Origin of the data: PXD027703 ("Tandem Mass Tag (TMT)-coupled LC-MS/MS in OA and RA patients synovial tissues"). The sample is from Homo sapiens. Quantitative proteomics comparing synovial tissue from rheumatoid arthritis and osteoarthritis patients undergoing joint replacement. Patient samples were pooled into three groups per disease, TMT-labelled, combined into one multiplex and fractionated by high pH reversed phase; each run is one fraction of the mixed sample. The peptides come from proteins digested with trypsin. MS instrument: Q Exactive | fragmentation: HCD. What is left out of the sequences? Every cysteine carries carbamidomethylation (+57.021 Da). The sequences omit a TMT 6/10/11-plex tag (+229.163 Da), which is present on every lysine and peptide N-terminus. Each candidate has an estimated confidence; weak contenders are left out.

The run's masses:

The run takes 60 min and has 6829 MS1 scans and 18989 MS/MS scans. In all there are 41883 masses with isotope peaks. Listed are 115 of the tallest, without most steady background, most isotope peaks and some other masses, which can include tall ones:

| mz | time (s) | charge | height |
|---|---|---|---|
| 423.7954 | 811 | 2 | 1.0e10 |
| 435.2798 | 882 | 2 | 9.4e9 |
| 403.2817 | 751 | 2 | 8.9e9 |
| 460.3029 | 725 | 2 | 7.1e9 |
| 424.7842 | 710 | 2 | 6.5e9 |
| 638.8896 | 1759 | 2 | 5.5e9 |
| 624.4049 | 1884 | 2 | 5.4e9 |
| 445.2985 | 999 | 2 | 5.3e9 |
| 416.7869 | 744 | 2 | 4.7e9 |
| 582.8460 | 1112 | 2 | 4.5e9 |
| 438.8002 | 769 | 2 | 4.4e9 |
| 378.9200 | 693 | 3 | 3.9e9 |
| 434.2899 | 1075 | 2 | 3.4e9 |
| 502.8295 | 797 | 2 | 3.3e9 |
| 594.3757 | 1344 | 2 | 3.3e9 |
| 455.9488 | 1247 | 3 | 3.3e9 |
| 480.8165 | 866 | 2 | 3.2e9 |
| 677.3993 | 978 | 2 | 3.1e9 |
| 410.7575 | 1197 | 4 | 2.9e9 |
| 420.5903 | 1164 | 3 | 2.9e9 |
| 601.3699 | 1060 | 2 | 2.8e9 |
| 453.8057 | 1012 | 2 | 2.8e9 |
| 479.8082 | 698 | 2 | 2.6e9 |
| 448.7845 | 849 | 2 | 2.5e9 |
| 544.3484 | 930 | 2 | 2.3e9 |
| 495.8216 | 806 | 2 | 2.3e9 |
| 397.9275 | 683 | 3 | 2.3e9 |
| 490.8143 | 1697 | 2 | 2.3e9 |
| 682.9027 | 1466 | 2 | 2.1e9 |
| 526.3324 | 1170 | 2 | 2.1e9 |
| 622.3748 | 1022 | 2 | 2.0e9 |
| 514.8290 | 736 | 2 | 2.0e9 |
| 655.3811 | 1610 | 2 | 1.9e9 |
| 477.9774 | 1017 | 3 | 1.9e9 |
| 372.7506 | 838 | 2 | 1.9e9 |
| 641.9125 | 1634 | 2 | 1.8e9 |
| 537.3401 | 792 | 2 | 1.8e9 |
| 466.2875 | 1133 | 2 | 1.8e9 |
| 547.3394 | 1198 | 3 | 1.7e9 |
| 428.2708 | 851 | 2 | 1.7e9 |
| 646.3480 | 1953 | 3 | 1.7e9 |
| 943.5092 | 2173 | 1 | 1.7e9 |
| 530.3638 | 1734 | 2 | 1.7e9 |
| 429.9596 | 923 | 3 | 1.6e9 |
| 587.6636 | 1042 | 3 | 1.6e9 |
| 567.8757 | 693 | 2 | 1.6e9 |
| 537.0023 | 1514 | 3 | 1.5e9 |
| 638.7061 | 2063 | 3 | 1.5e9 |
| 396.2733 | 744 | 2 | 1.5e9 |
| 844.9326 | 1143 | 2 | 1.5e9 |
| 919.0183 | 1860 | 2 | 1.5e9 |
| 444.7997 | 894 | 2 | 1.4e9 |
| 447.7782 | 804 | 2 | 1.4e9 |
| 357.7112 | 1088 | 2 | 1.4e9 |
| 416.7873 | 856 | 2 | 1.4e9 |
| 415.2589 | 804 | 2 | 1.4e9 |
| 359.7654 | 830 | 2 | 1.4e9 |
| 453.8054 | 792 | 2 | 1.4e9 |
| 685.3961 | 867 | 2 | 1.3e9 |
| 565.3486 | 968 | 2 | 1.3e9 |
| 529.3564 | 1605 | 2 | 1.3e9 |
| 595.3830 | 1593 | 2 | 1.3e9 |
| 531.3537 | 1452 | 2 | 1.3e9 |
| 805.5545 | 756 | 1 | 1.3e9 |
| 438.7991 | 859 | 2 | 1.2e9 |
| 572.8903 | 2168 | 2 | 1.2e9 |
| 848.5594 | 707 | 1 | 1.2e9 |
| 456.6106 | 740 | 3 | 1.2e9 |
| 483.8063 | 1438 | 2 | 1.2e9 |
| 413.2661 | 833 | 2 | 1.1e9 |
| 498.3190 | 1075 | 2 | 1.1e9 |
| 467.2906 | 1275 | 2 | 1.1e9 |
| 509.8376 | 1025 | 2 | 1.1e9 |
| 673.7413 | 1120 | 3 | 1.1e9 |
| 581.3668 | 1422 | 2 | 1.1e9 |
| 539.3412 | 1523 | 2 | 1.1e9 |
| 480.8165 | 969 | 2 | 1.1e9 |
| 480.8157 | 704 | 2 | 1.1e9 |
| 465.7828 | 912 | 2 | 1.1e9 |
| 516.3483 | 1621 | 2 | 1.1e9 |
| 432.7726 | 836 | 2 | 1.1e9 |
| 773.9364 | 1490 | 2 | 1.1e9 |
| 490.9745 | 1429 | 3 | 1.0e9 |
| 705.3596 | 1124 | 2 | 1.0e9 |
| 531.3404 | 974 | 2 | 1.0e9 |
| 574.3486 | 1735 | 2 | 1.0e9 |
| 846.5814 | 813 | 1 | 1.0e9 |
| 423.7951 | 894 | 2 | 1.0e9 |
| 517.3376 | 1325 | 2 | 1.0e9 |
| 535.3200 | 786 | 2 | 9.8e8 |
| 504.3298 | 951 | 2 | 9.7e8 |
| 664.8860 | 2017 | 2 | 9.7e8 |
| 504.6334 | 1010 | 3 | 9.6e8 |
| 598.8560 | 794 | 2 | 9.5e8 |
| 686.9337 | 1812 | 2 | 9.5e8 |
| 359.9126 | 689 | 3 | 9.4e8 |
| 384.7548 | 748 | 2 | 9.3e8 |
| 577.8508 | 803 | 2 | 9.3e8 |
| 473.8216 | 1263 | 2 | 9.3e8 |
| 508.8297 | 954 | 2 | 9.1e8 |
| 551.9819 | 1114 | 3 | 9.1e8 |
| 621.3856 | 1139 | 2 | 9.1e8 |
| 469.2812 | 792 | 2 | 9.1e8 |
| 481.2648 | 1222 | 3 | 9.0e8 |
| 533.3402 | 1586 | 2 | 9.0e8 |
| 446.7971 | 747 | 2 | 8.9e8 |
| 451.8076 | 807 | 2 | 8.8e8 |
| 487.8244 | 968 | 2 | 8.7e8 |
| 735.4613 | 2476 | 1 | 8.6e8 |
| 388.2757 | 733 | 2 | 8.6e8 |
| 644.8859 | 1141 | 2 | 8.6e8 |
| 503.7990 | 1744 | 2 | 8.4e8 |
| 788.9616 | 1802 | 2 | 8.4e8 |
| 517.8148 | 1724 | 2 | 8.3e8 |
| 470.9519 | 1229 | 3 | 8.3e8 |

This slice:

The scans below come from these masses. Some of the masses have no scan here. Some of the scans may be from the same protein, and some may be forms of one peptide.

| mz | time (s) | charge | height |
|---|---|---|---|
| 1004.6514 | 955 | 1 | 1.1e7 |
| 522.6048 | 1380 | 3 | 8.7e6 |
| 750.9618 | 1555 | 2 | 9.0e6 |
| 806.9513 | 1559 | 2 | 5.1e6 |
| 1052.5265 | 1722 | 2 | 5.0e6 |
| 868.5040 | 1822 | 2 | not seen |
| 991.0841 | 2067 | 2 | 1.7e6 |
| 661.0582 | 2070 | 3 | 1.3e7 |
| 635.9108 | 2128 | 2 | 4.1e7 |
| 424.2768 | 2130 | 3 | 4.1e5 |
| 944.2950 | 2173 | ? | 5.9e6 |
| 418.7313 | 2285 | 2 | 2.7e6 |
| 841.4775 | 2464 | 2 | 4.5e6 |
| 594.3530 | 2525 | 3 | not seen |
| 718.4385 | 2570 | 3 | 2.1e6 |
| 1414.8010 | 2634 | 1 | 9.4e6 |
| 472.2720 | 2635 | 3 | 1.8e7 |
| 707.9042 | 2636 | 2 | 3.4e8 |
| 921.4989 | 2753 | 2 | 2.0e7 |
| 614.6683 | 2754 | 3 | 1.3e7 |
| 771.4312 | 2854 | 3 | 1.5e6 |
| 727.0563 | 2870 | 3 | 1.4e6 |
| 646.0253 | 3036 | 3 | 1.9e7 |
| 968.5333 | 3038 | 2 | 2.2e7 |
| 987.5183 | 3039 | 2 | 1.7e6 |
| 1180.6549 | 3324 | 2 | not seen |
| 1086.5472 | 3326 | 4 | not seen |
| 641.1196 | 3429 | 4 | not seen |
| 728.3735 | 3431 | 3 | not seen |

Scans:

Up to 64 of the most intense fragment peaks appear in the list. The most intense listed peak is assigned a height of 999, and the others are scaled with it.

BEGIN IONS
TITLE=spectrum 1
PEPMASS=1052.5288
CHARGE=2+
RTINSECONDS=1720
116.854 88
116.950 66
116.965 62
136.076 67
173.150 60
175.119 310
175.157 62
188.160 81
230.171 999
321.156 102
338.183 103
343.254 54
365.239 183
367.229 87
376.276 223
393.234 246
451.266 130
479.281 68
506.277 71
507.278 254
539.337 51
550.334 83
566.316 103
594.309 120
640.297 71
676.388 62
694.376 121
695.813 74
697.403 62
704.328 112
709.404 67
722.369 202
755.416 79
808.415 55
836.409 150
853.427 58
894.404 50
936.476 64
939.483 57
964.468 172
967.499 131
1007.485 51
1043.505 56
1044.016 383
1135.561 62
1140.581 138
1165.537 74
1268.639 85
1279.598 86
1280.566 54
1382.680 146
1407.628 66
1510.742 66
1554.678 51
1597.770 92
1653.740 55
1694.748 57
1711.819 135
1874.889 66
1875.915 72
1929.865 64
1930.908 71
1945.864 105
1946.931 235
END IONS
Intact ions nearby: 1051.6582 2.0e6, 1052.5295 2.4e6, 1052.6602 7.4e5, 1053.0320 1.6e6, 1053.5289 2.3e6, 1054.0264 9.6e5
Fragment annotation:
136.076	imm(Y)
175.119	y1
230.171	tag ion
321.156	y2-NH3
338.183	y2
365.239	a1
393.234	b1
451.266	y3
479.281	a2
507.278	b2
550.334	y4
566.316	a3
594.309	b3
694.376	a4
697.403	y5
722.369	b4
808.415	a5
836.409	b5
936.476	a6
964.468	b6
1044.016	precursor-NH3++
1140.581	y9
1165.537	b8
1268.639	y10
1279.598	b9
1382.680	y11
1510.742	y12
1597.770	y13
1711.819	y14
Ranked matches:
- YNSQNQSNNQFVLYR (confidence 99%)
Source protein: Kininogen-1 (KNG1, P01042)

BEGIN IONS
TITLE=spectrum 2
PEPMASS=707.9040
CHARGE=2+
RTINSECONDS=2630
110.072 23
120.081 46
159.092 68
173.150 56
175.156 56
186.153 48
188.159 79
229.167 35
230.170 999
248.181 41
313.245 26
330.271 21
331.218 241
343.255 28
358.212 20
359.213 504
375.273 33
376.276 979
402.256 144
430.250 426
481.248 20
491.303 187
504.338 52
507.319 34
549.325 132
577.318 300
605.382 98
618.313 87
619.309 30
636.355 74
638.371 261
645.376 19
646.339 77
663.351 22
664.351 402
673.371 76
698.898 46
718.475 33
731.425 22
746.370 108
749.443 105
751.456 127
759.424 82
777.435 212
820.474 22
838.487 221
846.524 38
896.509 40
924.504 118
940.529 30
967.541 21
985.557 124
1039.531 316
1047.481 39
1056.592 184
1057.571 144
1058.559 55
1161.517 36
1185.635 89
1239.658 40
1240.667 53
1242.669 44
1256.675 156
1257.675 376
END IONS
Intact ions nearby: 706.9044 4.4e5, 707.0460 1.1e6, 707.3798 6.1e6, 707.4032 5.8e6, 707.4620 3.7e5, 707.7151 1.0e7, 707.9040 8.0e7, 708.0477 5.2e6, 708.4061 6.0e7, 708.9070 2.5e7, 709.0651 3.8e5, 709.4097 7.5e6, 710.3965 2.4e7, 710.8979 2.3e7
Fragment annotation:
120.081	imm(F)
230.170	tag ion
331.218	a1
359.213	b1
376.276	y1
402.256	a2
430.250	b2
491.303	y2
549.325	a3
577.318	b3
636.355	a4
638.371	y3
646.339	b4-H2O
664.351	b4
698.898	precursor-H2O++
749.443	a5
751.456	y4
759.424	b5-H2O
777.435	b5
820.474	y5-H2O
838.487	y5
896.509	a6
924.504	b6
967.541	y6-H2O
985.557	y6
1039.531	b7
1056.592	y7
Ranked matches:
- EAFSLFDK (confidence 99%)
Source protein: Calmodulin-1 (CALM1, P0DP23) (or a close relative)
Further peaks fit a co-eluting peptide: ICDQWDNLGALTQK, charge 3, m/z 707.38; its peaks: y2 504.338, y3 605.382, b3 618.313, b4 746.370, y6 846.524, b6 1047.481, b7 1161.517

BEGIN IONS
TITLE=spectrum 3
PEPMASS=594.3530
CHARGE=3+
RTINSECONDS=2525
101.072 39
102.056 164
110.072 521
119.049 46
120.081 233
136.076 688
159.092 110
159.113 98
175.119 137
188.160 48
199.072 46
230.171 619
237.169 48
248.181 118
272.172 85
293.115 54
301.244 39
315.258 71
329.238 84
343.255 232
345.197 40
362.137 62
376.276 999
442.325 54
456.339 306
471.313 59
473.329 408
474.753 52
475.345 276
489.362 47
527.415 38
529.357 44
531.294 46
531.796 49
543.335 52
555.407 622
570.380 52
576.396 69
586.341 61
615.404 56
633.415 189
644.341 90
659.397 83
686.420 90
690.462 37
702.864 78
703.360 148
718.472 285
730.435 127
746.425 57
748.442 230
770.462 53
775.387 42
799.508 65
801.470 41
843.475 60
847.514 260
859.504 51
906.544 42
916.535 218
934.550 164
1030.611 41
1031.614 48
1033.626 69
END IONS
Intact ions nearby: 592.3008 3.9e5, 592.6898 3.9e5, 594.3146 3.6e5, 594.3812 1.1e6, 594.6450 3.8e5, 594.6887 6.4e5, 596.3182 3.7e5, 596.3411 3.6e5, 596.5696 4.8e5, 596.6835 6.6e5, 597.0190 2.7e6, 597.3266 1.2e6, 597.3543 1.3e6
Fragment annotation:
102.056	imm(E)
136.076	imm(Y)
230.171	tag ion
293.115	int YE
315.258	a1
343.255	b1
376.276	y1
456.339	b2
475.345	y2
527.415	a3
555.407	b3
576.396	y3
615.404	y4-H2O
633.415	y4
718.472	b4
730.435	y5-H2O
748.442	y5
847.514	b5
916.535	b6-H2O
934.550	b6
Ranked matches:
- LLVYESVDGTVK (confidence 99%)
Source protein: Tenascin (TNC, P24821)

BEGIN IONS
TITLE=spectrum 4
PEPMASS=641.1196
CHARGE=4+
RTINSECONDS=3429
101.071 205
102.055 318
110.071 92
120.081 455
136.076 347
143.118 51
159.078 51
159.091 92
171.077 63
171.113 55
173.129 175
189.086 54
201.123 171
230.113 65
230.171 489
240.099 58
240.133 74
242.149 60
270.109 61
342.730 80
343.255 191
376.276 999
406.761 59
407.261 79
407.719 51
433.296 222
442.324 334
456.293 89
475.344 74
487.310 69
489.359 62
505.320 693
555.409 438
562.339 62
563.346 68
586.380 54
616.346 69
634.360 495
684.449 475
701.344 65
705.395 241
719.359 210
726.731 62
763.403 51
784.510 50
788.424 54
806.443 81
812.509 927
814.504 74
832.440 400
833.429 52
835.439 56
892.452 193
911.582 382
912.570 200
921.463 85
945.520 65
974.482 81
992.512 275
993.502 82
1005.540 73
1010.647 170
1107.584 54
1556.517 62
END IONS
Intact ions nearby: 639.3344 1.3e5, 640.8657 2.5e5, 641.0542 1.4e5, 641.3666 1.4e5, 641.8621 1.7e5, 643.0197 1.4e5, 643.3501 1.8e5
Fragment annotation:
101.071	imm(Q)
102.055	imm(E)
143.118	int VA-CO
159.078	int AS
171.077	int TS-H2O
171.113	int VA
173.129	int VT-CO
189.086	int TS
201.123	int VT
230.171	tag ion
343.255	b1
376.276	y1
442.324	b2
487.310	y2-H2O
505.320	y2
555.409	b3
616.346	y3-H2O
634.360	y3
684.449	b4
705.395	y4
784.510	a5
806.443	y5
812.509	b5
911.582	b6
921.463	y6
992.512	y7
1010.647	b7
Ranked matches:
- LVLEQVVTSIASVADTAEEK via the M+1 peak (confidence 99%)
Source protein: Importin-5 (IPO5, O00410)

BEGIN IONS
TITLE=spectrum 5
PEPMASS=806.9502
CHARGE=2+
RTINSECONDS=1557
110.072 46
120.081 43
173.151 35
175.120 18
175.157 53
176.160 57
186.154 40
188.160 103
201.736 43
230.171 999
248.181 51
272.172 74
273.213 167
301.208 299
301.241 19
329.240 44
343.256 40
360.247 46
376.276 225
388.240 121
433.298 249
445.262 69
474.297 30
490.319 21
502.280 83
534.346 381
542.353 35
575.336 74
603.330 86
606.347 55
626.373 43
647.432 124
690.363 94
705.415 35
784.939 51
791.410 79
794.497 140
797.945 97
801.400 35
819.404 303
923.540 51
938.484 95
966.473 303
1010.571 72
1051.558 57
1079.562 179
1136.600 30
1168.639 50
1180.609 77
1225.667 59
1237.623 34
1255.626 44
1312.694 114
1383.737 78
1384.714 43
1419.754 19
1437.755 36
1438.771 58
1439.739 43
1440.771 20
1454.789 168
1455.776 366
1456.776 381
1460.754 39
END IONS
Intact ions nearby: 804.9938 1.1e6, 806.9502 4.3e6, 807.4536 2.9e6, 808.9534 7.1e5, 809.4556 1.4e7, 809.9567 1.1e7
Fragment annotation:
120.081	imm(F)
230.171	tag ion
273.213	a1
301.208	b1
360.247	a2
376.276	y1
388.240	b2
433.298	y2
445.262	b3
502.280	b4
534.346	y3
575.336	a5
603.330	b5
647.432	y4
690.363	b6
791.410	a7
794.497	y5
797.945	precursor-H2O++
801.400	b7-H2O
819.404	b7
923.540	y6
938.484	a8
966.473	b8
1010.571	y7
1051.558	a9
1079.562	b9
1168.639	y9
1180.609	b10
1225.667	y10
1237.623	b11
1312.694	y11
Ranked matches:
- ASGGTSEFITGK (confidence 99%)
Source protein: von Willebrand factor A domain-containing protein 5A (VWA5A, O00534)

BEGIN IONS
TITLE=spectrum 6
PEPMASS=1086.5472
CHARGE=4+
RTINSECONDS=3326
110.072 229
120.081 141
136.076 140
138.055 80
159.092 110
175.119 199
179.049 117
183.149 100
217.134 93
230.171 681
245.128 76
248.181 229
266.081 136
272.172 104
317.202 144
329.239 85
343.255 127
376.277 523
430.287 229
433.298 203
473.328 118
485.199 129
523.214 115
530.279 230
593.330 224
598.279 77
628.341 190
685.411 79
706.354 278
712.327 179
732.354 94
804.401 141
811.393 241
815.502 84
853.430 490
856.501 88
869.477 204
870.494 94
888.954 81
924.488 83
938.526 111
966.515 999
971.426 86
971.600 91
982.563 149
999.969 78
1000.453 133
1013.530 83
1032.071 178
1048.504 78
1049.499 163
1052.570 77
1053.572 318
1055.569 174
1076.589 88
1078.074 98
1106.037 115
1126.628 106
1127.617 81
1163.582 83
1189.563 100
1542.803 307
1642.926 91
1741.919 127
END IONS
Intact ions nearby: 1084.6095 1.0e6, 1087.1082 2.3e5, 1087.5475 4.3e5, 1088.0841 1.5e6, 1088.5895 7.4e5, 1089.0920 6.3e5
Fragment annotation:
110.072	imm(H)
120.081	imm(F)
136.076	imm(Y)
230.171	tag ion
376.277	y1
433.298	y2
593.330	y3
732.354	b4
811.393	b5-H2O
869.477	y5
924.488	b6-H2O
982.563	y6
999.969	b16++
1013.530	b7
1049.499	b17++
1106.037	b18++
1126.628	b8
Ranked matches:
- NMQEPIALHEMDTSN[Deamidated]GVLLPFYDPDTSIIYLCGK via the M+2 peak (confidence 90%)
Source protein: Coronin-1C (CORO1C, Q9ULV4)

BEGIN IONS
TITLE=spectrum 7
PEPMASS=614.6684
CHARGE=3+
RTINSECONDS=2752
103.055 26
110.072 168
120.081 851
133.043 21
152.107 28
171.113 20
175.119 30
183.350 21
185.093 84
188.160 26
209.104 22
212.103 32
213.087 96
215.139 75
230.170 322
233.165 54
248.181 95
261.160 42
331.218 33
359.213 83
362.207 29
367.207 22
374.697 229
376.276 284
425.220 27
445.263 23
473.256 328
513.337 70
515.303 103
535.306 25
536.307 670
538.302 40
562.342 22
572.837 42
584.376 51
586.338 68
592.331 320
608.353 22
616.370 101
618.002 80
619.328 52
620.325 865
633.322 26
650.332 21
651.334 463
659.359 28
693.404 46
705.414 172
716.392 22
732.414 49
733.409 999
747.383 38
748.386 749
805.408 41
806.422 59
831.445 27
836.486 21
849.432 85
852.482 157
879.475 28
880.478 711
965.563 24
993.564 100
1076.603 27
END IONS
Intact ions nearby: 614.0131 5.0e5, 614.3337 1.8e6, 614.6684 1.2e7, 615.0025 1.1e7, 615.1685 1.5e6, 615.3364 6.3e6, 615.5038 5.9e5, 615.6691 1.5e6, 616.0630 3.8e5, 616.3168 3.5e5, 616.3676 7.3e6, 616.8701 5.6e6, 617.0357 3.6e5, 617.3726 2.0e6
Fragment annotation:
120.081	imm(F)
133.043	imm(C(cam))
185.093	int PD-CO
213.087	int PD
215.139	int LT
230.170	tag ion
233.165	int FL-CO
261.160	int FL
331.218	a1
359.213	b1
362.207	int FLT
374.697	y4++
376.276	y1
425.220	y5++
445.263	a2
473.256	b2
536.307	y2
592.331	a3
620.325	b3
633.322	y3-H2O
651.334	y3
705.414	a4
733.409	b4
748.386	y4
849.432	y5
852.482	a5
880.478	b5
965.563	a6
993.564	b6
1076.603	b7-H2O
Ranked matches:
- ENFLFLTPDCK (confidence 99%)
Source protein: Kininogen-1 (KNG1, P01042)

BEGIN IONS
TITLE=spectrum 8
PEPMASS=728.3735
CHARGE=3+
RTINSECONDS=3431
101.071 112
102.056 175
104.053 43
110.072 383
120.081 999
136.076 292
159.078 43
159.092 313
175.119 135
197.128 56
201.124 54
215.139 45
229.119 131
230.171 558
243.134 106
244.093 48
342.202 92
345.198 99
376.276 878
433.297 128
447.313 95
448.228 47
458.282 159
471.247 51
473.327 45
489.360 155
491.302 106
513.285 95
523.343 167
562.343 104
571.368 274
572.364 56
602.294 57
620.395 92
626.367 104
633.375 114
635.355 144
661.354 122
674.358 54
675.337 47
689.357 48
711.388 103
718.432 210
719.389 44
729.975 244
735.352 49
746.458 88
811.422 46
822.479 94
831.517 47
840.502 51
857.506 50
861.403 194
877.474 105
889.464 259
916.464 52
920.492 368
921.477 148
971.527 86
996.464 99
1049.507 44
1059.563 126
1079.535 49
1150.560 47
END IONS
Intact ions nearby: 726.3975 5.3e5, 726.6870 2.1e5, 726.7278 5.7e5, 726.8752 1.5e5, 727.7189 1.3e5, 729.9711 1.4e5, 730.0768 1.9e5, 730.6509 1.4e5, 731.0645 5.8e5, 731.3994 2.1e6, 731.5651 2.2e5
Fragment annotation:
102.056	imm(E)
120.081	imm(F)
159.092	imm(W)
175.119	y1
230.171	tag ion
448.228	y3
458.282	b2
571.368	b3
718.432	b4
719.389	y6
920.492	b6
1049.507	y9
1150.560	y10
Ranked matches:
- EVIFSDITENSATVSWR (confidence 90%)
Source protein: Tenascin (TNC, P24821)

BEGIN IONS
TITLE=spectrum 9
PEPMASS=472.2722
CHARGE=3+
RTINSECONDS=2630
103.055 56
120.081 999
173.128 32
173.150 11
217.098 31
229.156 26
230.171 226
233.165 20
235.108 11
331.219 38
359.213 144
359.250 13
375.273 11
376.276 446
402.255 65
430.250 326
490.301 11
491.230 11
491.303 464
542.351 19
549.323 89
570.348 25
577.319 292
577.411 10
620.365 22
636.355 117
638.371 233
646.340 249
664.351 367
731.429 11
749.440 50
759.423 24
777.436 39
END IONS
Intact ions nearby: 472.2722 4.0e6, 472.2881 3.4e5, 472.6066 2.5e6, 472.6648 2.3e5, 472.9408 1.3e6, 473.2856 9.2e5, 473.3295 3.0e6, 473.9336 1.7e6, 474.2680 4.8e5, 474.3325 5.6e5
Same neutral mass as scan 2, at another charge and at about the same time. Recurring here: scan 2's b1, b2, b3, b4, b5, y1, y2 and y3.
Fragment annotation:
120.081	imm(F)
217.098	int FS-H2O
230.171	tag ion
235.108	int FS
331.219	a1
359.213	b1
359.250	y1-NH3
376.276	y1
402.255	a2
430.250	b2
491.303	y2
549.323	a3
577.319	b3
620.365	y3-H2O
636.355	a4
638.371	y3
646.340	b4-H2O
664.351	b4
749.440	a5
759.423	b5-H2O
777.436	b5
Ranked matches:
- EAFSLFDK (confidence 99%)
Source protein: Calmodulin-1 (CALM1, P0DP23) (or a close relative)

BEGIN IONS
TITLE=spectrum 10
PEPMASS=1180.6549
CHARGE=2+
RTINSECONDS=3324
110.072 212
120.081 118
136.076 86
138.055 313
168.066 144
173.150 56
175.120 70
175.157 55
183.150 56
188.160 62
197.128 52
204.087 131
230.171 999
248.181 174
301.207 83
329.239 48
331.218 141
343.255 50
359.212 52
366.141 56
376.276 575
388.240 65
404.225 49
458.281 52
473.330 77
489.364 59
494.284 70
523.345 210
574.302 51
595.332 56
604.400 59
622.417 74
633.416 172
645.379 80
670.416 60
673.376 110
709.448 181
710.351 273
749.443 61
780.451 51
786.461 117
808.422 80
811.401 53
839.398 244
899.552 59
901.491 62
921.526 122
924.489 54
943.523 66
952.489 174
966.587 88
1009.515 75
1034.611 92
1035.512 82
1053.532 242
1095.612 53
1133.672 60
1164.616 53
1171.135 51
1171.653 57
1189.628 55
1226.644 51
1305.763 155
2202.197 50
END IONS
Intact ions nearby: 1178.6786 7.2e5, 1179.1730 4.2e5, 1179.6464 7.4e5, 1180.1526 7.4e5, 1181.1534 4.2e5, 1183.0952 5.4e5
Fragment annotation:
136.076	imm(Y)
230.171	tag ion
301.207	b1
376.276	y1
388.240	b2
633.416	y4
645.379	b5
921.526	b7
1034.611	b8
1133.672	b9
1171.653	precursor-NH3++
1226.644	y9
Ranked matches:
- ASVTGYLLVYESVDGTVK via the M+1 peak (confidence 80%)
- something else (confidence 20%)
Source protein: Tenascin (TNC, P24821), if the peptide is right

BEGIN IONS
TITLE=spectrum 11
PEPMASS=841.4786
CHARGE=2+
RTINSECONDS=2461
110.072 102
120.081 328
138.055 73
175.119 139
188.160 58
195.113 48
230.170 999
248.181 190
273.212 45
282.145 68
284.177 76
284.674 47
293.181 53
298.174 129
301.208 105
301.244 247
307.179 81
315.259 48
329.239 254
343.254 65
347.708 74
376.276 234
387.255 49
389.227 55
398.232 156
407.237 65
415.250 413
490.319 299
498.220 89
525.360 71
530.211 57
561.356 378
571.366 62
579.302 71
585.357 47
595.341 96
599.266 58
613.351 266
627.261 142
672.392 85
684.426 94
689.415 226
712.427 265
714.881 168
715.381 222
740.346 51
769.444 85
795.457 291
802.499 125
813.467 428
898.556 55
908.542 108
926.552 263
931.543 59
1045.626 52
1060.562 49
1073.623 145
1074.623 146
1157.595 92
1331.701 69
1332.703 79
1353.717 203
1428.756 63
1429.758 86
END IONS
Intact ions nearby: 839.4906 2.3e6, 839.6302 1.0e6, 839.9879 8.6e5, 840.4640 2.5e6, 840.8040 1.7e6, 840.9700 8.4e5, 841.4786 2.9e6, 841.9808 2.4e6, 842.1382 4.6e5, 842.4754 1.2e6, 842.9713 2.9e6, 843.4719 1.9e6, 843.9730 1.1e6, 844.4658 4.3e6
Fragment annotation:
120.081	imm(F)
175.119	y1
230.170	tag ion
301.244	a1
329.239	b1
525.360	b3
579.302	y10++
1157.595	y10
1353.717	y12
Ranked matches:
- VPVPPNVAFELDR (confidence 50%)
- something else (confidence 50%)
Source protein: Rho guanine nucleotide exchange factor 1 (ARHGEF1, Q92888), if the peptide is right

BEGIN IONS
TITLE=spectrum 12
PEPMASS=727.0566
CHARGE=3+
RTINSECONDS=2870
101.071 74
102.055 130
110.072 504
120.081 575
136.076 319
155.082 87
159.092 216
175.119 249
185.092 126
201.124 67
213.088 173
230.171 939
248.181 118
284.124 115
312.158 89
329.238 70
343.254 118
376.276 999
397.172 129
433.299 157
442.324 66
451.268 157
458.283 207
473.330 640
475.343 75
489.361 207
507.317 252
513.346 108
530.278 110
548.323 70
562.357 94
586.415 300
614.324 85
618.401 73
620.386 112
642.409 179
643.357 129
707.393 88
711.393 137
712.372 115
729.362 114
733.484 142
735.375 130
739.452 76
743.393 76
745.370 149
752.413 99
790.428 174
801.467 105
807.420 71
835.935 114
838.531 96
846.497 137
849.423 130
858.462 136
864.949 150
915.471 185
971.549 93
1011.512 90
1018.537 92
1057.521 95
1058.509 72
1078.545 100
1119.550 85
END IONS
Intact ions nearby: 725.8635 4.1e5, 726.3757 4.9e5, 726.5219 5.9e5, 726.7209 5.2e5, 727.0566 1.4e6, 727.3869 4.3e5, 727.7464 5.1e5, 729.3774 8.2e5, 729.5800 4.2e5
Fragment annotation:
102.055	imm(E)
120.081	imm(F)
136.076	imm(Y)
175.119	y1
230.171	tag ion
343.254	b1
451.268	y3
458.283	b2
729.362	y5
752.413	b4
864.949	b10++
Ranked matches:
- LDFFEKPDYDYLR (confidence 98%)
Source protein: Casein kinase I isoform gamma-2 (CSNK1G2, P78368) (or a close relative)

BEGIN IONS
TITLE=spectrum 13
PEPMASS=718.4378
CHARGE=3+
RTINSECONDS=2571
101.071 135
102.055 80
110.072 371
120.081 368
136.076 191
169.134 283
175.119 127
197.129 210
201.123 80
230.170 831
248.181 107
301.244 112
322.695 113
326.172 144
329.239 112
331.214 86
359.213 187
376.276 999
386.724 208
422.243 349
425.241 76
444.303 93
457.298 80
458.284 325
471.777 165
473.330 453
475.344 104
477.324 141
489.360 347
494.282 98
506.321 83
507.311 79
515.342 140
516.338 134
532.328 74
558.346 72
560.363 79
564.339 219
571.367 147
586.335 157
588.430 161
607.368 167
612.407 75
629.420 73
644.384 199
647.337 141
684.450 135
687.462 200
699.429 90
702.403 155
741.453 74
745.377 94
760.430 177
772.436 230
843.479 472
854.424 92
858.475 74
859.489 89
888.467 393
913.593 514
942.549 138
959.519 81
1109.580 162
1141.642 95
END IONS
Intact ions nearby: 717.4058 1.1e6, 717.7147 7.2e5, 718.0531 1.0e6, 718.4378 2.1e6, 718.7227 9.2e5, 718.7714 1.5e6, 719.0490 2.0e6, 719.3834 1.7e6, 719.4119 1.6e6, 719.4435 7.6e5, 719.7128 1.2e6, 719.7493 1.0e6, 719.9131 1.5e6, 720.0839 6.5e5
Fragment annotation:
101.071	imm(Q)
102.055	imm(E)
230.170	tag ion
326.172	int PVE
331.214	b1
376.276	y1
425.241	int VPVE
444.303	b2
457.298	y6++
489.360	y2
515.342	b3
588.430	y3
644.384	b4
772.436	b5
843.479	b6
913.593	y6
942.549	b7
1141.642	b10
Ranked matches:
- TIAEQAVAAGVPVEVIK (confidence 99%)
Source protein: Guanylate cyclase soluble subunit alpha-1 (GUCY1A1, Q02108)

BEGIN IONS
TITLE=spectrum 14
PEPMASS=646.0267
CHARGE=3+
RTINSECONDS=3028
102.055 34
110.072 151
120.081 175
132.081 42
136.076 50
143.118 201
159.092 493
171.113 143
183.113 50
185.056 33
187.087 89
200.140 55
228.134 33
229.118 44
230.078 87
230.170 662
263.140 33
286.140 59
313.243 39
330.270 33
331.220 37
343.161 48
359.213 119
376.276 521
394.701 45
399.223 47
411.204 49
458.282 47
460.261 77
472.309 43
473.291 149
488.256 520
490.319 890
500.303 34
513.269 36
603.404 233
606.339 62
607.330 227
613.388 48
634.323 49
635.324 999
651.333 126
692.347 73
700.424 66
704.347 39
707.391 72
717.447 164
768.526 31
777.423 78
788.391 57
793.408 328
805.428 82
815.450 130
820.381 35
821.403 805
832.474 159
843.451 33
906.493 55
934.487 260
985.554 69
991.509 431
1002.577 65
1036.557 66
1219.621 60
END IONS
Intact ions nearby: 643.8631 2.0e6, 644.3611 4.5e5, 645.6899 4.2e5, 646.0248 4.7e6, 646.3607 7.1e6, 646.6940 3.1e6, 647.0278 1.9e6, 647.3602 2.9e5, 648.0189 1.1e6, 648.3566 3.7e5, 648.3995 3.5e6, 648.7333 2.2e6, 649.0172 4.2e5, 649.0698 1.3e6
Fragment annotation:
102.055	imm(E)
120.081	imm(F)
143.118	int LG-CO
159.092	imm(W)
171.113	int LG
200.140	int NL-CO
228.134	int NL
229.118	int LD
230.078	int DN
230.170	tag ion
286.140	int GLD
331.220	a1
343.161	int LDN
359.213	b1
376.276	y1
399.223	int LGLD
460.261	a2
472.309	y2-H2O
488.256	b2
490.319	y2
603.404	y3
607.330	a3
635.324	b3
700.424	y4-NH3
717.447	y4
793.408	a4
815.450	y5-NH3
821.403	b4
832.474	y5
906.493	a5
934.487	b5
985.554	y7-NH3
991.509	b6
1002.577	y7
1219.621	b8
Ranked matches:
- EEFWLGLDNLNK (confidence 99%)
Source protein: Tenascin (TNC, P24821)

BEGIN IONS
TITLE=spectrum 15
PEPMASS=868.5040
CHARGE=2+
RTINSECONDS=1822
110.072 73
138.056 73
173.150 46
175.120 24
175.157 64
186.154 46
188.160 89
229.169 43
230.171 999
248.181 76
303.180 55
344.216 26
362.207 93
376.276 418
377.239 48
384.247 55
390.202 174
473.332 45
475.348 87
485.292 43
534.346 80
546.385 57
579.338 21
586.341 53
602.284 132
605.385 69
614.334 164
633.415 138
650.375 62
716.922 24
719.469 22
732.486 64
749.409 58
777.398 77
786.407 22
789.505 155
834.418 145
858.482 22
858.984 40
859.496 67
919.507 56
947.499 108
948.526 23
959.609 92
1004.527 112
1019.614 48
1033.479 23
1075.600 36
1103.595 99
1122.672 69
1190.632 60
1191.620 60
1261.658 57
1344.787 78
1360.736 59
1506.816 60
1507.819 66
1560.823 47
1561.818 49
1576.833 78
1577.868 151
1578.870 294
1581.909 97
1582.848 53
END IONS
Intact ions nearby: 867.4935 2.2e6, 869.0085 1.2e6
Fragment annotation:
230.171	tag ion
376.276	y1
384.247	b2
475.348	y2
485.292	b3
546.385	y3
586.341	a4
614.334	b4
633.415	y4
732.486	y5
749.409	a5
777.398	b5
789.505	y6
834.418	b6
859.496	precursor-H2O++
919.507	a7
947.499	b7
959.609	y8
1004.527	b8
1075.600	a9
1103.595	b9
1122.672	y9
1190.632	b10
1261.658	b11
1360.736	b12
Ranked matches:
- PGTEYGIGVSAVK (confidence 99%)
Source protein: Tenascin (TNC, P24821)

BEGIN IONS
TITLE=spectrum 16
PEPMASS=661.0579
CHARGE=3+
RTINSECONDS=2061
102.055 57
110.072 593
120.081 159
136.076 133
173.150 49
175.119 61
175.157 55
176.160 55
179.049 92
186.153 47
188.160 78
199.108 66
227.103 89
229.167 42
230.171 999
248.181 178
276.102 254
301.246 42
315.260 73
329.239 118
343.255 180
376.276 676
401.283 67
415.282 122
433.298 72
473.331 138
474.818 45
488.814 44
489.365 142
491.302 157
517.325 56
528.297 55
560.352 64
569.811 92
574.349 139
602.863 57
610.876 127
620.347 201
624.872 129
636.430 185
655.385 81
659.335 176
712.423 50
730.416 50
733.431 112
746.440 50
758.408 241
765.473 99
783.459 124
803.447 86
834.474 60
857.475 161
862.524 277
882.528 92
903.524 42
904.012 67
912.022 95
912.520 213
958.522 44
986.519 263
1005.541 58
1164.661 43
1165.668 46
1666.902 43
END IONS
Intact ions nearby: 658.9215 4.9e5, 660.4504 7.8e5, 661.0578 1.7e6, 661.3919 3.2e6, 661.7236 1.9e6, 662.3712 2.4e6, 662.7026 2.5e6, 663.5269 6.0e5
Fragment annotation:
102.055	imm(E)
120.081	imm(F)
230.171	tag ion
315.260	a1
343.255	b1
376.276	y1
415.282	b3++
488.814	b4++
491.302	y2
517.325	b5++
574.349	b6++
620.347	y3
624.872	b7++
655.385	precursor-NH3+++
733.431	y4
803.447	b10++
834.474	y5
1005.541	y7
Ranked matches:
- LKEFGNTLEDK (confidence 99%)
Source protein: Apolipoprotein C-I (APOC1, P02654)

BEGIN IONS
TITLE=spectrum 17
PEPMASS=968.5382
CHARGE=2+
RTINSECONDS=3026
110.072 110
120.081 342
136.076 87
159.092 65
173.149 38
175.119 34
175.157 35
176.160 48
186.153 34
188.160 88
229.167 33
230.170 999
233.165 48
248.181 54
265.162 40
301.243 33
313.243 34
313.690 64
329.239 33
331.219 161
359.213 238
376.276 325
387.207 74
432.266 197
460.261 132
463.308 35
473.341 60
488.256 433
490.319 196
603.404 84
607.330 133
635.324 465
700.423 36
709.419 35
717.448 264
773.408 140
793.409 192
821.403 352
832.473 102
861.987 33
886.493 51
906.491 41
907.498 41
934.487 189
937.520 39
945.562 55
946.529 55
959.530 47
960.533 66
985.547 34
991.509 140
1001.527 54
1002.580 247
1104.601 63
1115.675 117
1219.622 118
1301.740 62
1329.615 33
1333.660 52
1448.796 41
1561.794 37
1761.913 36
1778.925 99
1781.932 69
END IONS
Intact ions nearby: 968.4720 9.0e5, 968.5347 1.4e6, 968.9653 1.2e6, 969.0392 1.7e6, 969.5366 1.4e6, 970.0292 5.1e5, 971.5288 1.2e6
Same neutral mass as scan 14, at another charge and at about the same time. The peaks in common include scan 14's b6, b8, y1, y2, y3, y4, y5 and y7.
Fragment annotation:
120.081	imm(F)
159.092	imm(W)
230.170	tag ion
331.219	a1
359.213	b1
376.276	y1
460.261	a2
488.256	b2
490.319	y2
603.404	y3
607.330	a3
635.324	b3
700.423	y4-NH3
717.448	y4
793.409	a4
821.403	b4
832.473	y5
906.491	a5
907.498	a5 isotope
934.487	b5
945.562	y6
959.530	precursor-H2O++
985.547	y7-NH3
991.509	b6
1002.580	y7
1104.601	b7
1219.622	b8
1301.740	y9
1333.660	b9
Ranked matches:
- EEFWLGLDNLNK (confidence 99%)
Source protein: Tenascin (TNC, P24821)

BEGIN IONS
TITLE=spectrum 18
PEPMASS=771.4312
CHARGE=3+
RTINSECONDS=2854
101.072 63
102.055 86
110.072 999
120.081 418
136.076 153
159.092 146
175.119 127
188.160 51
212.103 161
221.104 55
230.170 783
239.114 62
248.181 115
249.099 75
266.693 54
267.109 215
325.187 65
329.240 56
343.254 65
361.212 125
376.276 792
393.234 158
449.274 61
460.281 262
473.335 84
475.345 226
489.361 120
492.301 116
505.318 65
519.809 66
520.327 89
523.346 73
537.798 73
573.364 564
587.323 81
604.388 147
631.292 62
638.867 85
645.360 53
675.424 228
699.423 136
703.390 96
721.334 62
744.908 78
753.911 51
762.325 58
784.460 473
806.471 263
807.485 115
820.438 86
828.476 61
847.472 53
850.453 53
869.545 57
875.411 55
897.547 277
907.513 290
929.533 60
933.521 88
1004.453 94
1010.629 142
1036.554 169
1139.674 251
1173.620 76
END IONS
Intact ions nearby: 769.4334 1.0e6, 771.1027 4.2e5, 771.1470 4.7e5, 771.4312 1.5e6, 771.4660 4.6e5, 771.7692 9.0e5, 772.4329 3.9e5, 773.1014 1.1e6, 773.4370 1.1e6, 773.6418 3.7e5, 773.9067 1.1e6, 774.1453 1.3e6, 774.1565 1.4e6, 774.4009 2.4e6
Fragment annotation:
102.055	imm(E)
110.072	imm(H)
212.103	int PN
230.170	tag ion
239.114	int EH-CO
249.099	int EH-H2O
267.109	int EH
325.187	int LPN
361.212	b1
376.276	y1
460.281	b2
475.345	y2
573.364	b3
604.388	y3
638.867	b9++
675.424	y4
703.390	b10++
744.908	b11-H2O++
753.911	b11++
784.460	b5
806.471	y5
869.545	a6
897.547	b6
907.513	y6
1010.629	b7
1036.554	y7
1139.674	b8
1173.620	y8
Ranked matches:
- MVLPNLLEHETMAEVK (confidence 99%)
Source protein: Secreted frizzled-related protein 1 (SFRP1, Q8N474)

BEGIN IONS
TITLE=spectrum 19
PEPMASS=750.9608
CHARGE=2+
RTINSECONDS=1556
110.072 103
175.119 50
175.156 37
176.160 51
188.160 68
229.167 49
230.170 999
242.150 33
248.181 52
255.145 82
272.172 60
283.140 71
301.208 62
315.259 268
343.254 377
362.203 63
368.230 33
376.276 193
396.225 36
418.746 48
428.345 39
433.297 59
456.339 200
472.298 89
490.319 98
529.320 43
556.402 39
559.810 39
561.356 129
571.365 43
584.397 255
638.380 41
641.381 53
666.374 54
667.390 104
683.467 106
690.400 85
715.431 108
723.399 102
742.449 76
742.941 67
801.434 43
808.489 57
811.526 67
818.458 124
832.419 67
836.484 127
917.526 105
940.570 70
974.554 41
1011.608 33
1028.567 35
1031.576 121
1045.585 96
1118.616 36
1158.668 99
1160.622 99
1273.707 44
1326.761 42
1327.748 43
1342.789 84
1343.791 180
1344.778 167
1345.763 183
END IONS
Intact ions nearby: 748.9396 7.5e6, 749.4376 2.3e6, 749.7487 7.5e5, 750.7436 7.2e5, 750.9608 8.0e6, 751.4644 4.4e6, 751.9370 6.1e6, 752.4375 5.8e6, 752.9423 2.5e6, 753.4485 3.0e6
Fragment annotation:
230.170	tag ion
315.259	a1
343.254	b1
376.276	y1
428.345	a2
456.339	b2
490.319	y2
556.402	a3
561.356	y3
584.397	b3
683.467	b4
690.400	y4
742.449	precursor-NH3++
801.434	y5-NH3
811.526	b5
818.458	y5
917.526	y6
940.570	b6
1011.608	b7
1028.567	y7-NH3
1045.585	y7
1158.668	y8
Ranked matches:
- IIQVQEANK (confidence 99%)
Source protein: Tenascin (TNC, P24821)

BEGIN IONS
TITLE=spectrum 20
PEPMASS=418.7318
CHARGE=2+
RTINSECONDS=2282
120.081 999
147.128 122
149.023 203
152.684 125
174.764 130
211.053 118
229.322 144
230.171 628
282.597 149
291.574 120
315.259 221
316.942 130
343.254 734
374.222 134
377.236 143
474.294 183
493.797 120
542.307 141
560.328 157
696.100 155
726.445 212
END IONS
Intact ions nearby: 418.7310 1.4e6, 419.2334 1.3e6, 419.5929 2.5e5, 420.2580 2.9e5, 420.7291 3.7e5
Fragment annotation: none
Ranked matches: no confident match

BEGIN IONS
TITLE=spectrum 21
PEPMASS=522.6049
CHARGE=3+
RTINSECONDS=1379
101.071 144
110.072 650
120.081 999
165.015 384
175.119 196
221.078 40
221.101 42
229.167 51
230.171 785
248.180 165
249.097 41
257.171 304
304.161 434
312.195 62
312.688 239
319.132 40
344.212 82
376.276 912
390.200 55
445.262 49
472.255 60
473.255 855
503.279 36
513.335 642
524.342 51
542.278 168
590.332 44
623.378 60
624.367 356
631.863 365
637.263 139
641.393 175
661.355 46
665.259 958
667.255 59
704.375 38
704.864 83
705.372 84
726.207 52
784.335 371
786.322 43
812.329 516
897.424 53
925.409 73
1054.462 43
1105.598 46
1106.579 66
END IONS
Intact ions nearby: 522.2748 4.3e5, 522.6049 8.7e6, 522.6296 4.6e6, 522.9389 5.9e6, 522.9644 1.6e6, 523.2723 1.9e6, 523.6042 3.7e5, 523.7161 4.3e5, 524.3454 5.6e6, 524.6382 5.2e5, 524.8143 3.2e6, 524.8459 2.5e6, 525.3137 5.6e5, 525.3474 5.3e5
Fragment annotation: none
Ranked matches: unidentified

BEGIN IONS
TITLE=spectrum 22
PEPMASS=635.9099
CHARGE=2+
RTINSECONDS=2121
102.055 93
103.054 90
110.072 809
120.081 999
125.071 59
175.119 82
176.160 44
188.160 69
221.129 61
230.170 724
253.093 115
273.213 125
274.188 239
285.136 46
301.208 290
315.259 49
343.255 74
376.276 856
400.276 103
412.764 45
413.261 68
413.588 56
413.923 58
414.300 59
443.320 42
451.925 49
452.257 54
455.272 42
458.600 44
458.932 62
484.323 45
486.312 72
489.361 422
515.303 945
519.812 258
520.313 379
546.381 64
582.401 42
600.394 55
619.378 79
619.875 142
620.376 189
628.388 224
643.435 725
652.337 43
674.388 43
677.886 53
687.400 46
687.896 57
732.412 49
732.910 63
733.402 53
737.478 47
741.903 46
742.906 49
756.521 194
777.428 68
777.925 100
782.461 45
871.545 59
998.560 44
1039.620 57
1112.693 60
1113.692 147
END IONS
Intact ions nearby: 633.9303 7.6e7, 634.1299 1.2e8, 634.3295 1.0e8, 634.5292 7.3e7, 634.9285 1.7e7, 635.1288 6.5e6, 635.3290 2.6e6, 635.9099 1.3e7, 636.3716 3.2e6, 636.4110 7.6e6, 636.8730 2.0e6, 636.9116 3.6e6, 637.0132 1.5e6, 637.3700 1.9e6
Fragment annotation:
230.170	tag ion
273.213	a1
301.208	b1
376.276	y1
400.276	b2
489.361	y2
515.303	b3
546.381	y3
600.394	a4
628.388	b4
643.435	y4
756.521	y5
782.461	b6
871.545	y6
Ranked matches:
- AVDIPGLK (confidence 99%)
Source protein: Tenascin (TNC, P24821)

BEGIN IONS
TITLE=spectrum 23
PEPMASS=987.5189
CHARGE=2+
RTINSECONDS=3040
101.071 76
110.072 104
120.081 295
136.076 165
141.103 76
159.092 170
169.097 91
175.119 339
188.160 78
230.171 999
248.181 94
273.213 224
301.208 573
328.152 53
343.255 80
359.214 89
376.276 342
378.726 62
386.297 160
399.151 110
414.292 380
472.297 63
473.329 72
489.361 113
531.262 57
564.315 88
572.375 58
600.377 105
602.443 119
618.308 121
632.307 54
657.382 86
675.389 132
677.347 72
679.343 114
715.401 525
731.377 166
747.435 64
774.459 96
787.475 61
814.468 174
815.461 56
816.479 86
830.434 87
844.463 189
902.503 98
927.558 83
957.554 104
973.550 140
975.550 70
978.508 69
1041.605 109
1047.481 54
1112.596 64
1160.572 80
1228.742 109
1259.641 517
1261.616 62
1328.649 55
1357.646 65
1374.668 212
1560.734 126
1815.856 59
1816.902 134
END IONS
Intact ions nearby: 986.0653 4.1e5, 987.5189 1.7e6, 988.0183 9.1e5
Fragment annotation:
159.092	imm(W)
175.119	y1
230.171	tag ion
273.213	a1
301.208	b1
386.297	a2
414.292	b2
572.375	a3
600.377	b3
715.401	b4
814.468	b5
927.558	b6
978.508	precursor-H2O++
1041.605	b7
1047.481	y8
1160.572	y9
1259.641	y10
1357.646	y11-NH3
1374.668	y11
1560.734	y12
Ranked matches:
- AIWN[Deamidated]VINWENVTER (confidence 99%)
Source protein: Superoxide dismutase [Mn], mitochondrial (SOD2, P04179)

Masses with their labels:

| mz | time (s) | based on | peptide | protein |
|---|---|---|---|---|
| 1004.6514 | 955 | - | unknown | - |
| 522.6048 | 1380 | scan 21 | unknown | - |
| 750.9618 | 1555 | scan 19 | IIQVQEANK | TNC |
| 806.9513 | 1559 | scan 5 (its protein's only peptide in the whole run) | ASGGTSEFITGK | VWA5A (rests on one peptide) |
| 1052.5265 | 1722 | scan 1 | YNSQNQSNNQFVLYR | KNG1 |
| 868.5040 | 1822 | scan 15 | PGTEYGIGVSAVK | TNC |
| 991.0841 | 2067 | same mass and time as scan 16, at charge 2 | LKEFGNTLEDK | APOC1 |
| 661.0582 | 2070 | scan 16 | LKEFGNTLEDK | APOC1 |
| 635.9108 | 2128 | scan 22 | AVDIPGLK | TNC |
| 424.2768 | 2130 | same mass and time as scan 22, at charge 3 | AVDIPGLK | TNC |
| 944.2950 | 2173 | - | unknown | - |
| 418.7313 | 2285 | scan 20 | unknown | - |
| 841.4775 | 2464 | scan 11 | VPVPPNVAFELDR (only a guess) | ARHGEF1, if the peptide is right |
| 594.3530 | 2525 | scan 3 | LLVYESVDGTVK | TNC |
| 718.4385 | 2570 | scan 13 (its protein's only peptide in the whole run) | TIAEQAVAAGVPVEVIK | GUCY1A1 (rests on one peptide) |
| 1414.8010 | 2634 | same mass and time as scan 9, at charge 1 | EAFSLFDK | CALM1 (or a close relative) |
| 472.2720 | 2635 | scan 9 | EAFSLFDK | CALM1 (or a close relative) |
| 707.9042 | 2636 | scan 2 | EAFSLFDK | CALM1 (or a close relative) |
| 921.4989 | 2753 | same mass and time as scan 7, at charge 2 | ENFLFLTPDCK | KNG1 |
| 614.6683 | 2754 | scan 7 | ENFLFLTPDCK | KNG1 |
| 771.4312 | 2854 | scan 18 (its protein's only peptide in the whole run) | MVLPNLLEHETMAEVK | SFRP1 (rests on one peptide) |
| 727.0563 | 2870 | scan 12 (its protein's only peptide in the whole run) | LDFFEKPDYDYLR | CSNK1G2 (or a close relative) (rests on one peptide) |
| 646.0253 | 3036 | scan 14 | EEFWLGLDNLNK | TNC |
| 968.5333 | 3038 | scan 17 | EEFWLGLDNLNK | TNC |
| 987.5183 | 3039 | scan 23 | AIWN[Deamidated]VINWENVTER | SOD2 |
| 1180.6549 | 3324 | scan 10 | ASVTGYLLVYESVDGTVK via the M+1 peak (uncertain) | TNC, if the peptide is right |
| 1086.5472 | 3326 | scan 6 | NMQEPIALHEMDTSN[Deamidated]GVLLPFYDPDTSIIYLCGK via the M+2 peak | CORO1C |
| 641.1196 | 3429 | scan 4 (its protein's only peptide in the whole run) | LVLEQVVTSIASVADTAEEK via the M+1 peak | IPO5 (rests on one peptide) |
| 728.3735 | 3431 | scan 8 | EVIFSDITENSATVSWR | TNC |

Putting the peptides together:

- Scans 1 and 7: 2 peptides of Kininogen-1 (KNG1, P01042). These scans cover residues 44-58 and 209-219 of its 644 residues.
- Scans 3, 8, 14, 15, 17, 19 and 22: 6 peptides of Tenascin (TNC, P24821). These scans cover residues 957-969, 1105-1113, 1128-1135, 1715-1731, 1918-1929 and 2052-2063 of its 2201 residues. Scan 10 may belong here too.